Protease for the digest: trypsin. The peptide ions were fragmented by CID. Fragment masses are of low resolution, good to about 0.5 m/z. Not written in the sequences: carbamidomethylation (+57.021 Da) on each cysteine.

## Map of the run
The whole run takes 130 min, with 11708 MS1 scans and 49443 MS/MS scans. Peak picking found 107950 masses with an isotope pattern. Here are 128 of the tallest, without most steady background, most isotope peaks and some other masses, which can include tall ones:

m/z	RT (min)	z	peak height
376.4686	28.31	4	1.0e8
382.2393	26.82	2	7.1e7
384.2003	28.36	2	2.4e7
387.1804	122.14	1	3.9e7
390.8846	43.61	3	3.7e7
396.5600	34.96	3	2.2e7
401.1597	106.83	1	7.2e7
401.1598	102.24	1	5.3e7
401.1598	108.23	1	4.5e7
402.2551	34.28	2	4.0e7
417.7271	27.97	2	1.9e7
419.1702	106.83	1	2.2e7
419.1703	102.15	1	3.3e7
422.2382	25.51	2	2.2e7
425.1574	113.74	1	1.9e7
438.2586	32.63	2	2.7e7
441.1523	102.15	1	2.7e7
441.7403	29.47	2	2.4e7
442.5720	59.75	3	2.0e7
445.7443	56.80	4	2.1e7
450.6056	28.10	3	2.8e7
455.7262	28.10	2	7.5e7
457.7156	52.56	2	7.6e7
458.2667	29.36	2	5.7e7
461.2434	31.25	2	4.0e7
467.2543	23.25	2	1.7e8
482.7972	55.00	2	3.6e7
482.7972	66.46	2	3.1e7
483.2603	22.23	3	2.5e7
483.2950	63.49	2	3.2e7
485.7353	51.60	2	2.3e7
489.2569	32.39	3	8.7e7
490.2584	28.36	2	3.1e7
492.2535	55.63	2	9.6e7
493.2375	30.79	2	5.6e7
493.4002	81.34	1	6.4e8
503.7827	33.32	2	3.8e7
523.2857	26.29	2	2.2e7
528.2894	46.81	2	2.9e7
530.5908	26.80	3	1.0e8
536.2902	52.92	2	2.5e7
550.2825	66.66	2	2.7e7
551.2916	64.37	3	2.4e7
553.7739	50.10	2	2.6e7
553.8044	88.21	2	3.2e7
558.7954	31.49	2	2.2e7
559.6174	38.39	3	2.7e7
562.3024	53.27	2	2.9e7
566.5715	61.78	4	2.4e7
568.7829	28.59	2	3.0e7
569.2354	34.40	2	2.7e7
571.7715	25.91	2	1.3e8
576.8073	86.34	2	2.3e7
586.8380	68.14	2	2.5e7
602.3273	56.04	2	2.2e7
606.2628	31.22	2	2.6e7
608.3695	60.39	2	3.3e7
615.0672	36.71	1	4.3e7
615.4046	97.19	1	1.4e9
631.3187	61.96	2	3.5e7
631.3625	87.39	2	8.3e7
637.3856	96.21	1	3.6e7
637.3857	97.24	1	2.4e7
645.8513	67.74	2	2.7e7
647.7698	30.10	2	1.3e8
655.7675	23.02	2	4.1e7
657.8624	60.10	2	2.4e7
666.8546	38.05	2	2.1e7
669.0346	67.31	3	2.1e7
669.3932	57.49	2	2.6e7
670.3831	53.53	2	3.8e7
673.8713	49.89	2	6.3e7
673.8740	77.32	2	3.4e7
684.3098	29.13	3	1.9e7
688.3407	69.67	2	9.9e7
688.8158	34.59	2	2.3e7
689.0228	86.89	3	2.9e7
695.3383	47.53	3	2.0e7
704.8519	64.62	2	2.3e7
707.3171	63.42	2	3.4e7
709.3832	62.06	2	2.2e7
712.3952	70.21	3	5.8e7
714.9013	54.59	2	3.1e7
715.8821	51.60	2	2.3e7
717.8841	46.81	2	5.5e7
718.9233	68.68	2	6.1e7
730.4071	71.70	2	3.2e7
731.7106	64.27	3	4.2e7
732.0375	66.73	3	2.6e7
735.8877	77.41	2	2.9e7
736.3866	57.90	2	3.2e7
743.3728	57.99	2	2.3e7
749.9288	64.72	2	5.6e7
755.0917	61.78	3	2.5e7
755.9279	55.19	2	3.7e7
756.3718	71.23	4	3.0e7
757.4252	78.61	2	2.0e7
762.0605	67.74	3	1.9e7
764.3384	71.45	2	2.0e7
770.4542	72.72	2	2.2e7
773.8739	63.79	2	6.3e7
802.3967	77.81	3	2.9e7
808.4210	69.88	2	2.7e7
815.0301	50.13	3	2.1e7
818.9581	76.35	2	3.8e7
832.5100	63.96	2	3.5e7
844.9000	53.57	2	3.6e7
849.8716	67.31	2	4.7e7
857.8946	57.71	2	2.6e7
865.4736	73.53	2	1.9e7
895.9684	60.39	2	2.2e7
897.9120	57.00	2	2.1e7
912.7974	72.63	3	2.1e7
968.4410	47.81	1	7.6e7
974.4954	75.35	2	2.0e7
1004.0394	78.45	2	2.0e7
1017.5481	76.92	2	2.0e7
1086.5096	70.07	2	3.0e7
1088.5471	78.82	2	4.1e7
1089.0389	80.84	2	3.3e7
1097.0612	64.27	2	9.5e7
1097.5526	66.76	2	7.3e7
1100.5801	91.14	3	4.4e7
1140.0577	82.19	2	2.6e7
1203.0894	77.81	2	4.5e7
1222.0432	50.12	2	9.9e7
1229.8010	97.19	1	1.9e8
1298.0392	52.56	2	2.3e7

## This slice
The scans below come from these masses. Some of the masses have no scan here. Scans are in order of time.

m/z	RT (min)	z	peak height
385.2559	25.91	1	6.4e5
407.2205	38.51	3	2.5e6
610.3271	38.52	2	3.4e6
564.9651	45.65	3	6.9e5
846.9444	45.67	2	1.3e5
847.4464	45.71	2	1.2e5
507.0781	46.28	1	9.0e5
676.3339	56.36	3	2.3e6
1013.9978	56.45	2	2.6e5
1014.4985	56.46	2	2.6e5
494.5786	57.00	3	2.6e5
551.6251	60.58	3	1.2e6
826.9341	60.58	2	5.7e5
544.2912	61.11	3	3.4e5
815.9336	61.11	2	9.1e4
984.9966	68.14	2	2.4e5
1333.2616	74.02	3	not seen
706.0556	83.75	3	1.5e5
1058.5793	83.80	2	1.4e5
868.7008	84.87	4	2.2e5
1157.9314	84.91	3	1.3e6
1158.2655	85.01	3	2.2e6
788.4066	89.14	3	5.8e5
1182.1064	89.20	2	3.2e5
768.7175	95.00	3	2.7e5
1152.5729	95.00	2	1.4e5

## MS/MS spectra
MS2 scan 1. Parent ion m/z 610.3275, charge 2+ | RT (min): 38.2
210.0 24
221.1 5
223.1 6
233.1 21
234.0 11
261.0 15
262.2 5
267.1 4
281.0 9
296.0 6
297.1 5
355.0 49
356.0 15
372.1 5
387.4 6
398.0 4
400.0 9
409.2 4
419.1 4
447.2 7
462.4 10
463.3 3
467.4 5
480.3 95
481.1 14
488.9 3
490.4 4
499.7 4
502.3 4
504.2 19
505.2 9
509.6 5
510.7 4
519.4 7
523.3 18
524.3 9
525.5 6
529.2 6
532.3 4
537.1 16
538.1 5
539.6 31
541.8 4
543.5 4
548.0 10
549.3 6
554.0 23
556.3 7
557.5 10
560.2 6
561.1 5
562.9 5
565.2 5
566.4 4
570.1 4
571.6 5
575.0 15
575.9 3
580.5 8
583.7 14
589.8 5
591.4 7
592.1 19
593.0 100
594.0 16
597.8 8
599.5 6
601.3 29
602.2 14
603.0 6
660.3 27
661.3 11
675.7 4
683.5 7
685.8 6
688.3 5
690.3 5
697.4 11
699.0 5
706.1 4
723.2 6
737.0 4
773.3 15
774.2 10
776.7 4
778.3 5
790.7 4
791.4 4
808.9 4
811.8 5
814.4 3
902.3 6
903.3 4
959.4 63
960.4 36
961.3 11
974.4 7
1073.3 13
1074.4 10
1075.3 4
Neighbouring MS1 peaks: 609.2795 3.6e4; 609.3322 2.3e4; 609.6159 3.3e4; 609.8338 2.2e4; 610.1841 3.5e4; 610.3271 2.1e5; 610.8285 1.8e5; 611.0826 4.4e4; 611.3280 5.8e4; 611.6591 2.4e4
Likeliest peptide: FIGELHNYVK
Confidence: 0.99
Fragment annotation: 480.3 -> y8++; 959.4 -> y8; 960.4 -> y8 isotope; 601.3 -> precursor-H2O++; 660.3 -> y5; 233.1 -> a2; 523.3 -> y4; 537.1 -> b9++ or y9++; 773.3 -> y6; 261.0 -> b2; 1073.3 -> b9; 661.3 -> y5 isotope; 697.4 -> b6; 1074.4 -> b9 isotope; 774.2 -> y6 isotope; 974.4 -> b8; 447.2 -> b4; 560.2 -> b5; 902.3 -> y7; 903.3 -> y7 isotope; 419.1 -> a4; 409.2 -> y3

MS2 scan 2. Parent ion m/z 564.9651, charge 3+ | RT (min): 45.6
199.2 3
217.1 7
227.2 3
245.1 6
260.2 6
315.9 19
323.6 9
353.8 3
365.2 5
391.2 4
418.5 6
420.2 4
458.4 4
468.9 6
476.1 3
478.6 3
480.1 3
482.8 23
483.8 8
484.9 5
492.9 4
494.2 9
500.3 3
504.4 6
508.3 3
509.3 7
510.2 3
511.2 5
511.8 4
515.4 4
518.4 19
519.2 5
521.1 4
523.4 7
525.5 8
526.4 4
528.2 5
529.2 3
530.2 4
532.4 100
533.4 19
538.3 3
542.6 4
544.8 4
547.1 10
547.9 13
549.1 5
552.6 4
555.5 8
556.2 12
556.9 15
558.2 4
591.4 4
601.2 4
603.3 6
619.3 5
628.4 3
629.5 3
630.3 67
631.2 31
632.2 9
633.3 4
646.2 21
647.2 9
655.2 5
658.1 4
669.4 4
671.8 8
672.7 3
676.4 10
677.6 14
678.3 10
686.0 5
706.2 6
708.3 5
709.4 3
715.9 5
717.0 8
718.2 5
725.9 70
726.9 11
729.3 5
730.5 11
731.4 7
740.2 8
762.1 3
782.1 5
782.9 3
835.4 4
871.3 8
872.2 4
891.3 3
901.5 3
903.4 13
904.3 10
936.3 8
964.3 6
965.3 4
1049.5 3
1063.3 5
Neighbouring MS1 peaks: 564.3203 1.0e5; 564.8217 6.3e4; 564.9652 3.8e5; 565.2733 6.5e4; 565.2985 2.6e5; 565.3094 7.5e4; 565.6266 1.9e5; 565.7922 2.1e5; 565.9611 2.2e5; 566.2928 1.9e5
Likeliest peptide: LGHADLVEEVPLGESK
Confidence: 0.99
Fragment annotation: 532.4 -> b10++; 630.3 -> y6; 631.2 -> y6 isotope; 482.8 -> b9++; 315.9 -> y6++; 730.5 -> b14++; 678.3 -> a7; 494.2 -> b5 or y9++; 729.3 -> y7; 835.4 -> b8; 420.2 -> y4

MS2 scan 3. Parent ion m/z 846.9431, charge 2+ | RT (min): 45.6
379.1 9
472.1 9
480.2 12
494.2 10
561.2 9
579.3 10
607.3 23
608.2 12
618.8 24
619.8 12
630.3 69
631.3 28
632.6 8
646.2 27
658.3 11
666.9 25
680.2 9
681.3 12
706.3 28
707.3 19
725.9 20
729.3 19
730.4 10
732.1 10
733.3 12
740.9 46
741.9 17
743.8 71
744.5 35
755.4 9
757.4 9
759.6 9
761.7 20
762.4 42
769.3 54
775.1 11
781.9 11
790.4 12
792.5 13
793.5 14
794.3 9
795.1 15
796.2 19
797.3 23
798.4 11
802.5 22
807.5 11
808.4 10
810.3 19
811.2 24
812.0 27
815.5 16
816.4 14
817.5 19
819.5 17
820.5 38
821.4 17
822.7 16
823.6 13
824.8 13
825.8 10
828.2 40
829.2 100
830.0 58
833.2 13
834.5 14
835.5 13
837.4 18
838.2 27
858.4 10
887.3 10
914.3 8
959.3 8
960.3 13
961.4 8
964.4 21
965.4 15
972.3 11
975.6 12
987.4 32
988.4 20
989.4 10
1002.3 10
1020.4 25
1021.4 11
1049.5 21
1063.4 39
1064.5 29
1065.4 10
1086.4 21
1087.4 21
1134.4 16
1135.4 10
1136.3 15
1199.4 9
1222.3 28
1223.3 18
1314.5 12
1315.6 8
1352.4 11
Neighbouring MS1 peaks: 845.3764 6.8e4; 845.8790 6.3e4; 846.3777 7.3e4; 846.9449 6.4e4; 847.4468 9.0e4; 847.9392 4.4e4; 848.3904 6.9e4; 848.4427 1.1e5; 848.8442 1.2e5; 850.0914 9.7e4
Likeliest peptide: LGHADLVEEVPLGESK
Confidence: 0.99
Fragment annotation: 630.3 -> y6; 762.4 -> y14++; 1063.4 -> b10; 987.4 -> y9; 1064.5 -> b10 isotope; 706.3 -> b7; 631.3 -> y6 isotope; 607.3 -> b6; 1086.4 -> y10; 964.4 -> b9; 988.4 -> y9 isotope; 729.3 -> y7; 965.4 -> b9 isotope; 608.2 -> b6 isotope; 790.4 -> y15++; 1314.5 -> y12; 730.4 -> y7 isotope; 858.4 -> y8; 494.2 -> b5; 579.3 -> a6; 379.1 -> b4; 1315.6 -> y12 isotope

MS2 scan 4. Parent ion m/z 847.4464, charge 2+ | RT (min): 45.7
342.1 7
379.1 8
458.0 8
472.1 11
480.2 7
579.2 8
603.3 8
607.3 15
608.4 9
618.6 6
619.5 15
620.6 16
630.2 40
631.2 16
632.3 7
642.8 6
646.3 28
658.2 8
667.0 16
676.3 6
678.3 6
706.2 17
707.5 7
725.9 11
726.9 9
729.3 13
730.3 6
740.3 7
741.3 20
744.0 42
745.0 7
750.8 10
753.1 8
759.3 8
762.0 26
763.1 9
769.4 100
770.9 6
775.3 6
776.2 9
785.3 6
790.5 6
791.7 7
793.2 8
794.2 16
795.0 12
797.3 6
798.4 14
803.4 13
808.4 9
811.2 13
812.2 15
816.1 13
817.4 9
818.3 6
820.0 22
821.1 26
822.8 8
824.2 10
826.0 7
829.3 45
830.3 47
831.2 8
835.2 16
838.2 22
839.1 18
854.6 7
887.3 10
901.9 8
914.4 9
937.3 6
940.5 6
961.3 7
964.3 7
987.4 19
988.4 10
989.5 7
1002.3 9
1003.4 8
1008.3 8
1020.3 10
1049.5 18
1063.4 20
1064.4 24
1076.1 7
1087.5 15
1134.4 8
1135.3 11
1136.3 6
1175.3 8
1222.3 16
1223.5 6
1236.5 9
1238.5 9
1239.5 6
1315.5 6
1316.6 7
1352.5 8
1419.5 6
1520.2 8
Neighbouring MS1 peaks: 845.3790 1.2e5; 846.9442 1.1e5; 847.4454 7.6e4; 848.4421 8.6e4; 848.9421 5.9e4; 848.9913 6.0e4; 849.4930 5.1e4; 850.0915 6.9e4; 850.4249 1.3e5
Likeliest peptide: LGHADLVEEVPLGESK at M+1
Confidence: 0.90
Fragment annotation: 630.2 -> y6; 762.0 -> y14++; 1063.4 -> b10; 987.4 -> y9; 706.2 -> b7; 631.2 -> y6 isotope; 835.2 -> b8; 607.3 -> b6; 729.3 -> y7; 988.4 -> y9 isotope; 579.2 -> a6; 379.1 -> b4; 964.3 -> b9; 790.5 -> y15++; 730.3 -> y7 isotope; 678.3 -> a7

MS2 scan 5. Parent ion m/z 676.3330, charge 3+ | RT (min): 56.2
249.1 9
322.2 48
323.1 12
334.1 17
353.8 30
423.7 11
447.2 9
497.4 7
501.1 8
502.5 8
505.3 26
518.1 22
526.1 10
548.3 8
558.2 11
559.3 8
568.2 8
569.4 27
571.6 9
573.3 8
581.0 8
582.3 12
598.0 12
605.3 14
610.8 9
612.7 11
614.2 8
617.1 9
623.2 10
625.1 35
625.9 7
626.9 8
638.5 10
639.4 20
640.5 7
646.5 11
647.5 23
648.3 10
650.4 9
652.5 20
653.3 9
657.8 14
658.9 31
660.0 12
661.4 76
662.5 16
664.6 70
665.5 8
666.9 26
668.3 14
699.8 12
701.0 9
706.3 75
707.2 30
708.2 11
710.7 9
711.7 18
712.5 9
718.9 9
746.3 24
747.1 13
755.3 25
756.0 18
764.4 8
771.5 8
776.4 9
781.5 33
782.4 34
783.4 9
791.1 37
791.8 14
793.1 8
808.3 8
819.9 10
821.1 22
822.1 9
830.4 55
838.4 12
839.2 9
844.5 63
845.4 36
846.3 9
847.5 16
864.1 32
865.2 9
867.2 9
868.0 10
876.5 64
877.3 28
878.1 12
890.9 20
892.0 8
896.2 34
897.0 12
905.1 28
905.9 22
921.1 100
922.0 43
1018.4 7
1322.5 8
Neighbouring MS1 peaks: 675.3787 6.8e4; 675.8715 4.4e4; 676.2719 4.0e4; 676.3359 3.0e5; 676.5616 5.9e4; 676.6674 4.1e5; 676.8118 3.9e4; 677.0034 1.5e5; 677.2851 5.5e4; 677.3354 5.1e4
Likeliest peptide: AFDLASKPEGFGTPTADFR
Confidence: 0.99
Fragment annotation: 661.4 -> b13++; 706.3 -> y6; 844.5 -> b17-H2O++; 830.4 -> b8; 322.2 -> y2; 791.1 -> y15++; 864.1 -> y8; 707.2 -> y6 isotope; 353.8 -> y6++; 905.1 -> y17++; 755.3 -> y14++; 518.1 -> b5; 711.7 -> y13++; 334.1 -> b3; 847.5 -> y16++; 605.3 -> b6; 582.3 -> b11++; 447.2 -> b4; 865.2 -> y8 isotope; 610.8 -> b12++; 501.1 -> b5-NH3; 497.4 -> y9-H2O++

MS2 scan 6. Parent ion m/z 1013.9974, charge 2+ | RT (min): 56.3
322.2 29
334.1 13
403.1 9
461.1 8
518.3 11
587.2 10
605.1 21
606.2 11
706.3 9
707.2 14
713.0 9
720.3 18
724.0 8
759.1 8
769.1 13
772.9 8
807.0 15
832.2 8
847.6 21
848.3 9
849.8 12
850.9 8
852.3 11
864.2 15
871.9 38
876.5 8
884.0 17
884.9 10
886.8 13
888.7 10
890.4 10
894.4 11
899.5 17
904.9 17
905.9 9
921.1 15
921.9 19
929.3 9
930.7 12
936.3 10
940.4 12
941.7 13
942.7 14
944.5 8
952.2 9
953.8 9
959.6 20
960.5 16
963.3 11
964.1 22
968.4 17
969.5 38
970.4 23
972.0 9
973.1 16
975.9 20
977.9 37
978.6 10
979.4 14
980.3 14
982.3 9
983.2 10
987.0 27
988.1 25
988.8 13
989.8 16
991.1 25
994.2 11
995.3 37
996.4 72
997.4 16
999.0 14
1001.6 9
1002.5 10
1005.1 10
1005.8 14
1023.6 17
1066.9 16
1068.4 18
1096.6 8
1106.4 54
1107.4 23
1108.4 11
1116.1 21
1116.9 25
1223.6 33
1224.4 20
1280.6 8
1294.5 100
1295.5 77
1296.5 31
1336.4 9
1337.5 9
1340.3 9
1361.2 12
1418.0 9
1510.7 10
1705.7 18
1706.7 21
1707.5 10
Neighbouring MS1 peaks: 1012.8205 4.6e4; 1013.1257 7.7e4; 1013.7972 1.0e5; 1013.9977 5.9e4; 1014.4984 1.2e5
Same neutral mass as scan 5, at another charge and at about the same time. Recurring here: that scan's b3, b5, b6, y2, y6, y8, y16++ and y17++.
Likeliest peptide: AFDLASKPEGFGTPTADFR
Confidence: 0.99
Fragment annotation: 1294.5 -> y12; 1295.5 -> y12 isotope; 969.5 -> y18-H2O++; 322.2 -> y2; 847.6 -> y16++; 605.1 -> b6; 1706.7 -> b17 isotope; 1705.7 -> b17; 1068.4 -> y10; 904.9 -> y17++; 864.2 -> y8; 334.1 -> b3; 518.3 -> b5; 606.2 -> b6 isotope; 1005.1 -> precursor-H2O++; 587.2 -> b6-H2O; 978.6 -> y18++; 706.3 -> y6

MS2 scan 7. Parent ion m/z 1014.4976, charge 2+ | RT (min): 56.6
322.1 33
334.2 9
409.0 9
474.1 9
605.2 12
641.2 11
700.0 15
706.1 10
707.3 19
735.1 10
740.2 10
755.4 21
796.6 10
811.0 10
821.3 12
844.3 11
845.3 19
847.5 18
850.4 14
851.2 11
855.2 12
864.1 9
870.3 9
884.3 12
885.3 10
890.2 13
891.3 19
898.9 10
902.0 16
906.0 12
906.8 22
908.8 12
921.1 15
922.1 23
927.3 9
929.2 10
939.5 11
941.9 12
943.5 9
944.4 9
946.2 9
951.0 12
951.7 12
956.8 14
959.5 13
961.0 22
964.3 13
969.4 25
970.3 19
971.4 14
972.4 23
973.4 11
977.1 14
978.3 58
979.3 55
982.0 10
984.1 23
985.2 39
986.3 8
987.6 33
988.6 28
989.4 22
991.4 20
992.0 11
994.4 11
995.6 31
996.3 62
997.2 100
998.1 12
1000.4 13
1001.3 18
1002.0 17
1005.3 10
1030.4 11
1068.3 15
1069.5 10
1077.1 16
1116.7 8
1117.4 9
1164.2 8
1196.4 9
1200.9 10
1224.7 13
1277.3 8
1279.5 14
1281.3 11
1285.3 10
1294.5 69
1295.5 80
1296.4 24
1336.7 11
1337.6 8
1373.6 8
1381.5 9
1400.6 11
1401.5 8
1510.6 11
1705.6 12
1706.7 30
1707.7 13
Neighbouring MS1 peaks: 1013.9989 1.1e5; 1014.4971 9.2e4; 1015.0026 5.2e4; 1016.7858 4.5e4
Likeliest peptide: AFDLASKPEGFGTPTADFR at M+1
Confidence: 0.99
Fragment annotation: 1294.5 -> y12; 978.3 -> y18++; 322.1 -> y2; 755.4 -> y14++; 847.5 -> y16++ or y8-NH3; 959.5 -> b9; 605.2 -> b6; 1400.6 -> b14-H2O; 334.2 -> b3; 1401.5 -> b14-H2O isotope

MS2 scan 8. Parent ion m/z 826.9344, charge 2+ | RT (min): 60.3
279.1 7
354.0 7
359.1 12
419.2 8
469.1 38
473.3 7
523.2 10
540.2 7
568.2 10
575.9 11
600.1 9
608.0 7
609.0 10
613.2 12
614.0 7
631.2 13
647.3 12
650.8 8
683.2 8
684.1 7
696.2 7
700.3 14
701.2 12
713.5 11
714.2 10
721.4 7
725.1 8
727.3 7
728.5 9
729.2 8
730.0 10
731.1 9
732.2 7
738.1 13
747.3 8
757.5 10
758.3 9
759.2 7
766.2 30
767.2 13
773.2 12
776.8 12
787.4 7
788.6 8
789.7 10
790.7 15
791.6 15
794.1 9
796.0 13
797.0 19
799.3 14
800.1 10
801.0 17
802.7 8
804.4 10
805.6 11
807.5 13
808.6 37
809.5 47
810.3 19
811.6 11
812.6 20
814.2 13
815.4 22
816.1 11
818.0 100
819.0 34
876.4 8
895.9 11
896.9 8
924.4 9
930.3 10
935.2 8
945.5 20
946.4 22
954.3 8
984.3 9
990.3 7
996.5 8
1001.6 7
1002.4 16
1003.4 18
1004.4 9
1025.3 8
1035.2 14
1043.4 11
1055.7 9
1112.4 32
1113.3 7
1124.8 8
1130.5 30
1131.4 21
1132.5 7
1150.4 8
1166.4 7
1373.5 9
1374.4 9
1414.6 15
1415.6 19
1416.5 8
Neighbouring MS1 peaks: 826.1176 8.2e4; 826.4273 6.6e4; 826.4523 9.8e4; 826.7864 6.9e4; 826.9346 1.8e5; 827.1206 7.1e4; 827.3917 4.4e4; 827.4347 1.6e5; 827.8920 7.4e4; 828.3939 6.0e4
Likeliest peptide: HTGNISLDDVIEIAR
Confidence: 0.99
Fragment annotation: 818.0 -> precursor-H2O++; 1130.5 -> y10; 815.4 -> y7; 1131.4 -> y10 isotope; 1414.6 -> y13; 700.3 -> y6; 359.1 -> y3; 1043.4 -> y9; 523.2 -> b5; 930.3 -> y8; 935.2 -> b9-H2O; 683.2 -> y6-NH3; 279.1 -> b3-NH3

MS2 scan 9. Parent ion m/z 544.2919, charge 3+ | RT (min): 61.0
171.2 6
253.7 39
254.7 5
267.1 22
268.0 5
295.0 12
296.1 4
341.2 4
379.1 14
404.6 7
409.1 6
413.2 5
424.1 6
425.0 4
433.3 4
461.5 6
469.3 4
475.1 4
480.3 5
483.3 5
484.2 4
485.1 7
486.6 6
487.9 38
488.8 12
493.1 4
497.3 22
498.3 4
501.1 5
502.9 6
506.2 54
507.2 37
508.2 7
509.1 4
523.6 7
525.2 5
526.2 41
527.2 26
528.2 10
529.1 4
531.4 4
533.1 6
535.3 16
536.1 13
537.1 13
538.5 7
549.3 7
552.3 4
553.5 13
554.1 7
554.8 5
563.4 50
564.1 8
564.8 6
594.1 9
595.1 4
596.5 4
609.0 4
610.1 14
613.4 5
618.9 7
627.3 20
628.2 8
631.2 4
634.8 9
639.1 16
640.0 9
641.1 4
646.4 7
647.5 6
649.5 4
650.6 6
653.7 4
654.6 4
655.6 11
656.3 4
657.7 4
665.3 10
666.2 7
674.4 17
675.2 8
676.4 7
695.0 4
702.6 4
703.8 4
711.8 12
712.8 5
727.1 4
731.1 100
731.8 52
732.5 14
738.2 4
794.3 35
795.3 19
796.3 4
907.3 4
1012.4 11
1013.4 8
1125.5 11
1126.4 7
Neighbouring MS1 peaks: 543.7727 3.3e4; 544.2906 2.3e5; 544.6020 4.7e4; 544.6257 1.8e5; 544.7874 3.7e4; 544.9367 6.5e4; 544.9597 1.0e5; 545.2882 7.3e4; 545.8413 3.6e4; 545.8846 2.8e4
Likeliest peptide: AVIELEHYGLPFSR
Confidence: 0.99
Fragment annotation: 731.1 -> y12++; 506.2 -> y4; 563.4 -> b10++; 526.2 -> b5; 253.7 -> y4++; 487.9 -> y12+++; 627.3 -> a6; 674.4 -> y11++; 610.1 -> y10++; 553.5 -> y9++; 1012.4 -> b9; 1125.5 -> b10; 655.6 -> b6; 1013.4 -> b9 isotope; 1126.4 -> b10 isotope; 409.1 -> y3; 171.2 -> b2; 413.2 -> b4

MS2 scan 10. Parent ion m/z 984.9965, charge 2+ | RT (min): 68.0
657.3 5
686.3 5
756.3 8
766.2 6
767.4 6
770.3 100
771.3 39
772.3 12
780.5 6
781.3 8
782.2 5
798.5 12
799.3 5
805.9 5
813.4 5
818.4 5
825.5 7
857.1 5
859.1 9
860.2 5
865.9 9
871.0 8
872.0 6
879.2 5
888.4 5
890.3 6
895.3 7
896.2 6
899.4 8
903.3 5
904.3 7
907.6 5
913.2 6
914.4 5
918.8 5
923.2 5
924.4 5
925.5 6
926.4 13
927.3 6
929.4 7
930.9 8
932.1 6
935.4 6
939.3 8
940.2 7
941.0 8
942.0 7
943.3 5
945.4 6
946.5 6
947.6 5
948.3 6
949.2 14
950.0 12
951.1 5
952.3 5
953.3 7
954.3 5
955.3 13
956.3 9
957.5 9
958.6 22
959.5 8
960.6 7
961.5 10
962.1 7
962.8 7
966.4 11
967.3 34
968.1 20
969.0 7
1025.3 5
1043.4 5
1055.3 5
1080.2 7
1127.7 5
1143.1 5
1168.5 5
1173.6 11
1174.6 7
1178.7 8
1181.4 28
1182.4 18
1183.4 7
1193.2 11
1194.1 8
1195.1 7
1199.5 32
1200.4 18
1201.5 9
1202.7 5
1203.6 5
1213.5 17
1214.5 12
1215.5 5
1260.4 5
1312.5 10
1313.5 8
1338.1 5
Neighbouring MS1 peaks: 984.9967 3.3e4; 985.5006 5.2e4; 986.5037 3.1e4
Likeliest peptide: GWDQGIVGTEGVPPMLAGGK
Confidence: 0.90
Fragment annotation: 770.3 -> y8; 771.3 -> y8 isotope; 1199.5 -> b12; 1181.4 -> b12-H2O; 1200.4 -> b12 isotope; 1182.4 -> b12-H2O isotope; 1213.5 -> y13; 926.4 -> y10; 1214.5 -> y13 isotope; 1312.5 -> y14; 1313.5 -> y14 isotope; 756.3 -> b7; 927.3 -> y10 isotope; 1043.4 -> b10; 657.3 -> b6; 1025.3 -> b10-H2O

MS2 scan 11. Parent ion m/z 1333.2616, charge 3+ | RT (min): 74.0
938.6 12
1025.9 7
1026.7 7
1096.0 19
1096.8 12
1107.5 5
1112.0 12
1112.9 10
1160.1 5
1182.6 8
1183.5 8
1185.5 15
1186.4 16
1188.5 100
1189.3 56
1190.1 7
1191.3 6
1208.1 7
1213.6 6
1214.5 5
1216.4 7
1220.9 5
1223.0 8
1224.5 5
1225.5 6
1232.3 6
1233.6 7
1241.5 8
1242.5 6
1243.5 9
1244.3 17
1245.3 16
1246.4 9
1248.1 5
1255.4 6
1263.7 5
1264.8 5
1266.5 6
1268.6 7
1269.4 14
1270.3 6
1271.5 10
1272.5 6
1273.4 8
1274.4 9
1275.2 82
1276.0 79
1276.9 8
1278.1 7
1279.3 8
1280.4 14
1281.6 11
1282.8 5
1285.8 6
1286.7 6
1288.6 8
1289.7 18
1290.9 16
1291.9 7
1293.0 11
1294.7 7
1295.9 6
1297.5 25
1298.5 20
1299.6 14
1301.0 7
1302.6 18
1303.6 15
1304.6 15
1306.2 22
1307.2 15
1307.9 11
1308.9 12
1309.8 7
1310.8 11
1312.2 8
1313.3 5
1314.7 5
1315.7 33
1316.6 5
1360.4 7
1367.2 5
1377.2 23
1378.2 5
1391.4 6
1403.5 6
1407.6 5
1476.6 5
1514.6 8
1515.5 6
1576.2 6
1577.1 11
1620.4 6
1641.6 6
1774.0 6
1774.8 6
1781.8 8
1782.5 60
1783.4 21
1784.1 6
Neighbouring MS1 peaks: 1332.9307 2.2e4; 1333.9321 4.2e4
Likeliest peptide: SSPYPGQESLQQVIIFGDMGKDEMDGSNEYNNYQR at M+1
Confidence: 0.50
Not ruled out: none of these, probability 0.50
Fragment annotation: 1188.5 -> y31+++; 1275.2 -> y33+++; 1377.2 -> b25++; 1302.6 -> b12; 1185.5 -> y20++; 1303.6 -> b12 isotope; 1112.0 -> y19++; 1310.8 -> b24-H2O++; 1514.6 -> b14; 1781.8 -> y31++; 1025.9 -> y17++; 1576.2 -> y27++; 1515.5 -> b14 isotope

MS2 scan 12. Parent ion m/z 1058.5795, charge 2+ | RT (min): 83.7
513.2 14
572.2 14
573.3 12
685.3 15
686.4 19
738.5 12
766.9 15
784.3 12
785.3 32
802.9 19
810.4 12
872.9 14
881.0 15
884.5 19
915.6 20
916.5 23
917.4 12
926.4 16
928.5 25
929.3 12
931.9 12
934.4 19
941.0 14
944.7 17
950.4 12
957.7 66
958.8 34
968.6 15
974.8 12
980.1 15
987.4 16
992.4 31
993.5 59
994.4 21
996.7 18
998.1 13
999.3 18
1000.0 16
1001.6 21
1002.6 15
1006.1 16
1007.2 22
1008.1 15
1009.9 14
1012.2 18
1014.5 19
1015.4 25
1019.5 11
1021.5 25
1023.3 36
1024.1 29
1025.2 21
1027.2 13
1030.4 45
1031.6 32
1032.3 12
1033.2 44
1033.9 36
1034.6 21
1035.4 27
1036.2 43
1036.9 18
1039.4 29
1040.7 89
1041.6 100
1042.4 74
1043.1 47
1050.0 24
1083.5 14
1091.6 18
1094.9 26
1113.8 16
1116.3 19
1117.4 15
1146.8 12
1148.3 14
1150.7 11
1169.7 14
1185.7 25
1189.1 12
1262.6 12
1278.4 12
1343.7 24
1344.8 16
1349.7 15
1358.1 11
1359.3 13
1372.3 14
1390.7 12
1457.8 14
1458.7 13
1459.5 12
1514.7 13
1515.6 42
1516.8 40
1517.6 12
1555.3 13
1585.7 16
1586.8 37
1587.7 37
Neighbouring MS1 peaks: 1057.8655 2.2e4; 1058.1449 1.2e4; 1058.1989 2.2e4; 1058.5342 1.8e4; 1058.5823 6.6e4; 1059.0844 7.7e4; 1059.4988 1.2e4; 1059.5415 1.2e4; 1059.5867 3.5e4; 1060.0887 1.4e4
Likeliest peptide: SQDTVAGDGTTTVVVLAGALLK
Confidence: 0.90
Fragment annotation: 1015.4 -> b11-H2O or y21++; 685.3 -> y7; 1457.8 -> y15; 1083.5 -> y11; 513.2 -> b5-H2O; 572.2 -> y6; 1458.7 -> y15 isotope; 1514.7 -> y16

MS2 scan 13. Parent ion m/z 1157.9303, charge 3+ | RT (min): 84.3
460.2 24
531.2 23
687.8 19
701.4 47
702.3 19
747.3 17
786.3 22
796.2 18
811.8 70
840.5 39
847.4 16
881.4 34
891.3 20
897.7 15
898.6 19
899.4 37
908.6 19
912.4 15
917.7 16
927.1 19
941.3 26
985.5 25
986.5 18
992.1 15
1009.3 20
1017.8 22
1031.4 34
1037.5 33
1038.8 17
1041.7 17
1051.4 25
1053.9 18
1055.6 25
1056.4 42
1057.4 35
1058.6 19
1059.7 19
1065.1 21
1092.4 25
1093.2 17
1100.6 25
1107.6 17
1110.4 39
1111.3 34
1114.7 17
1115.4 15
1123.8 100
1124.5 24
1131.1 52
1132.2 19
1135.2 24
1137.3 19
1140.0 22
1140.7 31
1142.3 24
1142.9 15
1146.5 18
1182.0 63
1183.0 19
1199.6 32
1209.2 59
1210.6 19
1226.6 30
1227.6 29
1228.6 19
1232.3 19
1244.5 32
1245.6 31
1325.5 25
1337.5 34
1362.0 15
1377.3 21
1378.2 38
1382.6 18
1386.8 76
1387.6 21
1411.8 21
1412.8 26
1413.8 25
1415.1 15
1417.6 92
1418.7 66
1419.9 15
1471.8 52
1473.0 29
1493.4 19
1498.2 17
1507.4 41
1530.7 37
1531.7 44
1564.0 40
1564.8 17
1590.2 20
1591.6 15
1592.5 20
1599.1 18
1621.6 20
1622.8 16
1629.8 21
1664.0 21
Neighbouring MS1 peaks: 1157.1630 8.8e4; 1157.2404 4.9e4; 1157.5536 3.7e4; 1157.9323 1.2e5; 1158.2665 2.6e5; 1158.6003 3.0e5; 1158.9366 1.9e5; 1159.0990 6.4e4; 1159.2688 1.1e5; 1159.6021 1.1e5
Likeliest peptide: TPGHPENFETPGVEVTTGPLGQGIANAVGLALAEK
Confidence: 0.90
Fragment annotation: 1123.8 -> b22++; 811.8 -> y17++; 1182.0 -> y25++; 701.4 -> y7; 1056.4 -> y11; 1110.4 -> b10; 1057.4 -> y11 isotope; 1031.4 -> b20++; 1111.3 -> b10 isotope; 1199.6 -> b24-H2O++; 1244.5 -> b25++; 1226.6 -> y13; 985.5 -> y10; 1092.4 -> b10-H2O; 460.2 -> y4; 531.2 -> y5; 1411.8 -> y15; 1009.3 -> b9; 1059.7 -> b21++; 702.3 -> y7 isotope; 1232.3 -> y26++; 986.5 -> y10 isotope; 1093.2 -> b10-H2O isotope; 897.7 -> b17++; 1415.1 -> b29++; 1591.6 -> b15

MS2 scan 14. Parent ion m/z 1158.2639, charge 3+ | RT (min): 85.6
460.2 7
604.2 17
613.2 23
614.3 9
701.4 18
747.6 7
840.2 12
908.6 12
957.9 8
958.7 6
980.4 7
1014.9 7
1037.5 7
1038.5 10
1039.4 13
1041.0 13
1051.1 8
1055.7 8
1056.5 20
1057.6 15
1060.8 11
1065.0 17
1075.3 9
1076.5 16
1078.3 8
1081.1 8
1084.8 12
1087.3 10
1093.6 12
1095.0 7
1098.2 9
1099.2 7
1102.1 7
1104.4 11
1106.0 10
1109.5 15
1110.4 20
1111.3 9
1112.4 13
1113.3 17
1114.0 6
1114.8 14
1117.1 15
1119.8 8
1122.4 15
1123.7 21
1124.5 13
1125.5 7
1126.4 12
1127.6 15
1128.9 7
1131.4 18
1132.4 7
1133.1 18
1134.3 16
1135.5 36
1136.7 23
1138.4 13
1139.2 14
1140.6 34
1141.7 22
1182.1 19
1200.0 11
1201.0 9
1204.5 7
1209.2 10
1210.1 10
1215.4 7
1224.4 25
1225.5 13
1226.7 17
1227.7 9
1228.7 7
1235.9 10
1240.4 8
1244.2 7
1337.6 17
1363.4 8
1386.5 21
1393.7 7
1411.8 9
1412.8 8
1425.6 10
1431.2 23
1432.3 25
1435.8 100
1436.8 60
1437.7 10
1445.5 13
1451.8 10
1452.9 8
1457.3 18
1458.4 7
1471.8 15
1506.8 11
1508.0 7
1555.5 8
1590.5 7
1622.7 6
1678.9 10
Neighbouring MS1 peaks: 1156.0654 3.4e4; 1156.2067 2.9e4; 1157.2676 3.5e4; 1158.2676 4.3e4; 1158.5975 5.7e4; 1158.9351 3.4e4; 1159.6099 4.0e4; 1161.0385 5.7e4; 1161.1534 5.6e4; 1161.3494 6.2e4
Likeliest peptide: TPGHPENFETPGVEVTTGPLGQGIANAVGLALAEK at M+1
Confidence: 0.85
Not ruled out: none of these, probability 0.15
Fragment annotation: 1123.7 -> b22++; 1386.5 -> b28++; 1056.5 -> y11; 1110.4 -> b10; 1182.1 -> y25++; 701.4 -> y7; 1133.1 -> y24++; 1226.7 -> y13; 604.2 -> b11++; 1057.6 -> y11 isotope; 840.2 -> y18++; 1506.8 -> b31++ or y16-H2O; 1038.5 -> y11-H2O; 1678.9 -> y18; 1227.7 -> y13 isotope; 1411.8 -> y15; 1111.3 -> b10 isotope; 1363.4 -> b13; 1412.8 -> y15 isotope; 1393.7 -> y15-H2O; 460.2 -> y4; 1244.2 -> b25++

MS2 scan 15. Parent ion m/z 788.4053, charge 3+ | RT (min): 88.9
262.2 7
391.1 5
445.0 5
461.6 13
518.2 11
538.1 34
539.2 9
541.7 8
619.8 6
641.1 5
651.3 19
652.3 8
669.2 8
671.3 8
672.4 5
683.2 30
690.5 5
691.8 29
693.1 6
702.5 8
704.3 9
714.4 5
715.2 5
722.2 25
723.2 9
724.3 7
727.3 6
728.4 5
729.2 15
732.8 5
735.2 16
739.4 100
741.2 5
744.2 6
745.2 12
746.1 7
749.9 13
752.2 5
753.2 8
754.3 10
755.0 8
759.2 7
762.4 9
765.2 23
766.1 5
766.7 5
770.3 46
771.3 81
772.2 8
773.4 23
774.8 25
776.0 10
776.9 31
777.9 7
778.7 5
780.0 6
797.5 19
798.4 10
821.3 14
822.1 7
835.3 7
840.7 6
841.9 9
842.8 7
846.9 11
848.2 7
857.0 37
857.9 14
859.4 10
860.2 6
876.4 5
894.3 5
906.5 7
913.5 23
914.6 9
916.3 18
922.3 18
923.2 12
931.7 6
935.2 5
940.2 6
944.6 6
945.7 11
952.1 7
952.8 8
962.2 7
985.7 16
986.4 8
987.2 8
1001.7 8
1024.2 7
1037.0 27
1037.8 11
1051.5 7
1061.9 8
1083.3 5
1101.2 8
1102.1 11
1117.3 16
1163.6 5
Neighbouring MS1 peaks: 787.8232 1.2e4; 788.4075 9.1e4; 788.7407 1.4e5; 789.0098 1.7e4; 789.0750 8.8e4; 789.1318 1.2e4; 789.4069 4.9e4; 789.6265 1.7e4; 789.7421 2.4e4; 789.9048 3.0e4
Likeliest peptide: LQPFGQVPAFQDEAIALFESR
Confidence: 0.99
Fragment annotation: 770.3 -> b7; 857.0 -> b16++; 538.1 -> y4; 722.2 -> y6; 765.2 -> b14++; 913.5 -> b17++; 651.3 -> y5; 797.5 -> y14++; 729.2 -> b13++; 821.3 -> b15++; 518.2 -> y9++; 846.9 -> y15++; 723.2 -> y6 isotope; 539.2 -> y4 isotope; 704.3 -> y6-H2O or y12-H2O++; 1061.9 -> y19++; 671.3 -> b6; 652.3 -> y5 isotope; 835.3 -> y7; 262.2 -> y2; 906.5 -> y8; 391.1 -> y3

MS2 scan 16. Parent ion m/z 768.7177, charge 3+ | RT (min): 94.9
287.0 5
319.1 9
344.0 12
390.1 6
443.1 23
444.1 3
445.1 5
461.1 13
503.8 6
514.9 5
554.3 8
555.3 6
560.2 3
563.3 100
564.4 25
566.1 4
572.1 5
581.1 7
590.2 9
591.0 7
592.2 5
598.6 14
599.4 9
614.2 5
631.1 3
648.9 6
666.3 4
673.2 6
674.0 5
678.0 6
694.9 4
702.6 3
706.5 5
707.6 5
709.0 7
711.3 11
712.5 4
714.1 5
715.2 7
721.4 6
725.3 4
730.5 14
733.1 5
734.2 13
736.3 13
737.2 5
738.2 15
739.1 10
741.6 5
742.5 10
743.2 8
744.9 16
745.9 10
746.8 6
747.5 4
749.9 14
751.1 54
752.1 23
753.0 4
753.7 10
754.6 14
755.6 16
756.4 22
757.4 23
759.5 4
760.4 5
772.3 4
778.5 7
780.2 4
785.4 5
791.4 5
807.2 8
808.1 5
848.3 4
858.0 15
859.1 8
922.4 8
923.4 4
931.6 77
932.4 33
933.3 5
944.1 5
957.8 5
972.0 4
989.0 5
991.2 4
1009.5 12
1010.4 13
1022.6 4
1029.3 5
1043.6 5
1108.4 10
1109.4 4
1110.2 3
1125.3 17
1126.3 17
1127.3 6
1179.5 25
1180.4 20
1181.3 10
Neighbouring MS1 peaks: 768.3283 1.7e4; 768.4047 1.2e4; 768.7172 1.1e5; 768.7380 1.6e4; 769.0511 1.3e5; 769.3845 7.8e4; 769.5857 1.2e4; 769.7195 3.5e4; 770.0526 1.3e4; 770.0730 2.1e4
Likeliest peptide: (ac)-MLGVFNSSMVAPPEELVAAGSR
Confidence: 0.99
Fragment annotation: 563.3 -> y11++; 931.6 -> y18++ or y9; 1179.5 -> b11; 443.1 -> b4; 757.4 -> y15++; 1180.4 -> b11 isotope; 1125.3 -> y11; 858.0 -> y17++; 598.6 -> y12++; 461.1 -> y5; 1010.4 -> y10-H2O; 1009.5 -> y20++; 344.0 -> b3; 1108.4 -> b10; 590.2 -> b5 or b11++; 319.1 -> y3; 807.2 -> b15-H2O++; 922.4 -> b17++ or y18-H2O++; 390.1 -> y4; 673.2 -> y7; 287.0 -> b2; 791.4 -> b7; 1109.4 -> b10 isotope; 560.2 -> y6

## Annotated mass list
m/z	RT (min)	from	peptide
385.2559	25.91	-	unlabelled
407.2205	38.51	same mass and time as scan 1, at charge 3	FIGELHNYVK
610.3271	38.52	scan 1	FIGELHNYVK
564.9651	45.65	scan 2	LGHADLVEEVPLGESK
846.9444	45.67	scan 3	LGHADLVEEVPLGESK
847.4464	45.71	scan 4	LGHADLVEEVPLGESK at M+1
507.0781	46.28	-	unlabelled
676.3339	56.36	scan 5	AFDLASKPEGFGTPTADFR
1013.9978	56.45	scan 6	AFDLASKPEGFGTPTADFR
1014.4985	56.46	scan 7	AFDLASKPEGFGTPTADFR at M+1
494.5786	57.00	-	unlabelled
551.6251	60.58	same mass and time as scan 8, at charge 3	HTGNISLDDVIEIAR
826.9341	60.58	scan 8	HTGNISLDDVIEIAR
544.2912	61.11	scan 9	AVIELEHYGLPFSR
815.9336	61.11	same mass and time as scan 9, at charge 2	AVIELEHYGLPFSR
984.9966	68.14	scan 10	GWDQGIVGTEGVPPMLAGGK
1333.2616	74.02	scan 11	SSPYPGQESLQQVIIFGDMGKDEMDGSNEYNNYQR at M+1 (only a guess)
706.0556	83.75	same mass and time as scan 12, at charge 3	SQDTVAGDGTTTVVVLAGALLK
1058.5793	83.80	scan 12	SQDTVAGDGTTTVVVLAGALLK
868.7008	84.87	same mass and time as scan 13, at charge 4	TPGHPENFETPGVEVTTGPLGQGIANAVGLALAEK
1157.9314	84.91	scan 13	TPGHPENFETPGVEVTTGPLGQGIANAVGLALAEK
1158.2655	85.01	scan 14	TPGHPENFETPGVEVTTGPLGQGIANAVGLALAEK at M+1
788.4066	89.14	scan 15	LQPFGQVPAFQDEAIALFESR
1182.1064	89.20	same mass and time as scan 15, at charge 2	LQPFGQVPAFQDEAIALFESR
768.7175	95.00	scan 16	(ac)-MLGVFNSSMVAPPEELVAAGSR
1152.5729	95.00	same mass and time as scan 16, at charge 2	(ac)-MLGVFNSSMVAPPEELVAAGSR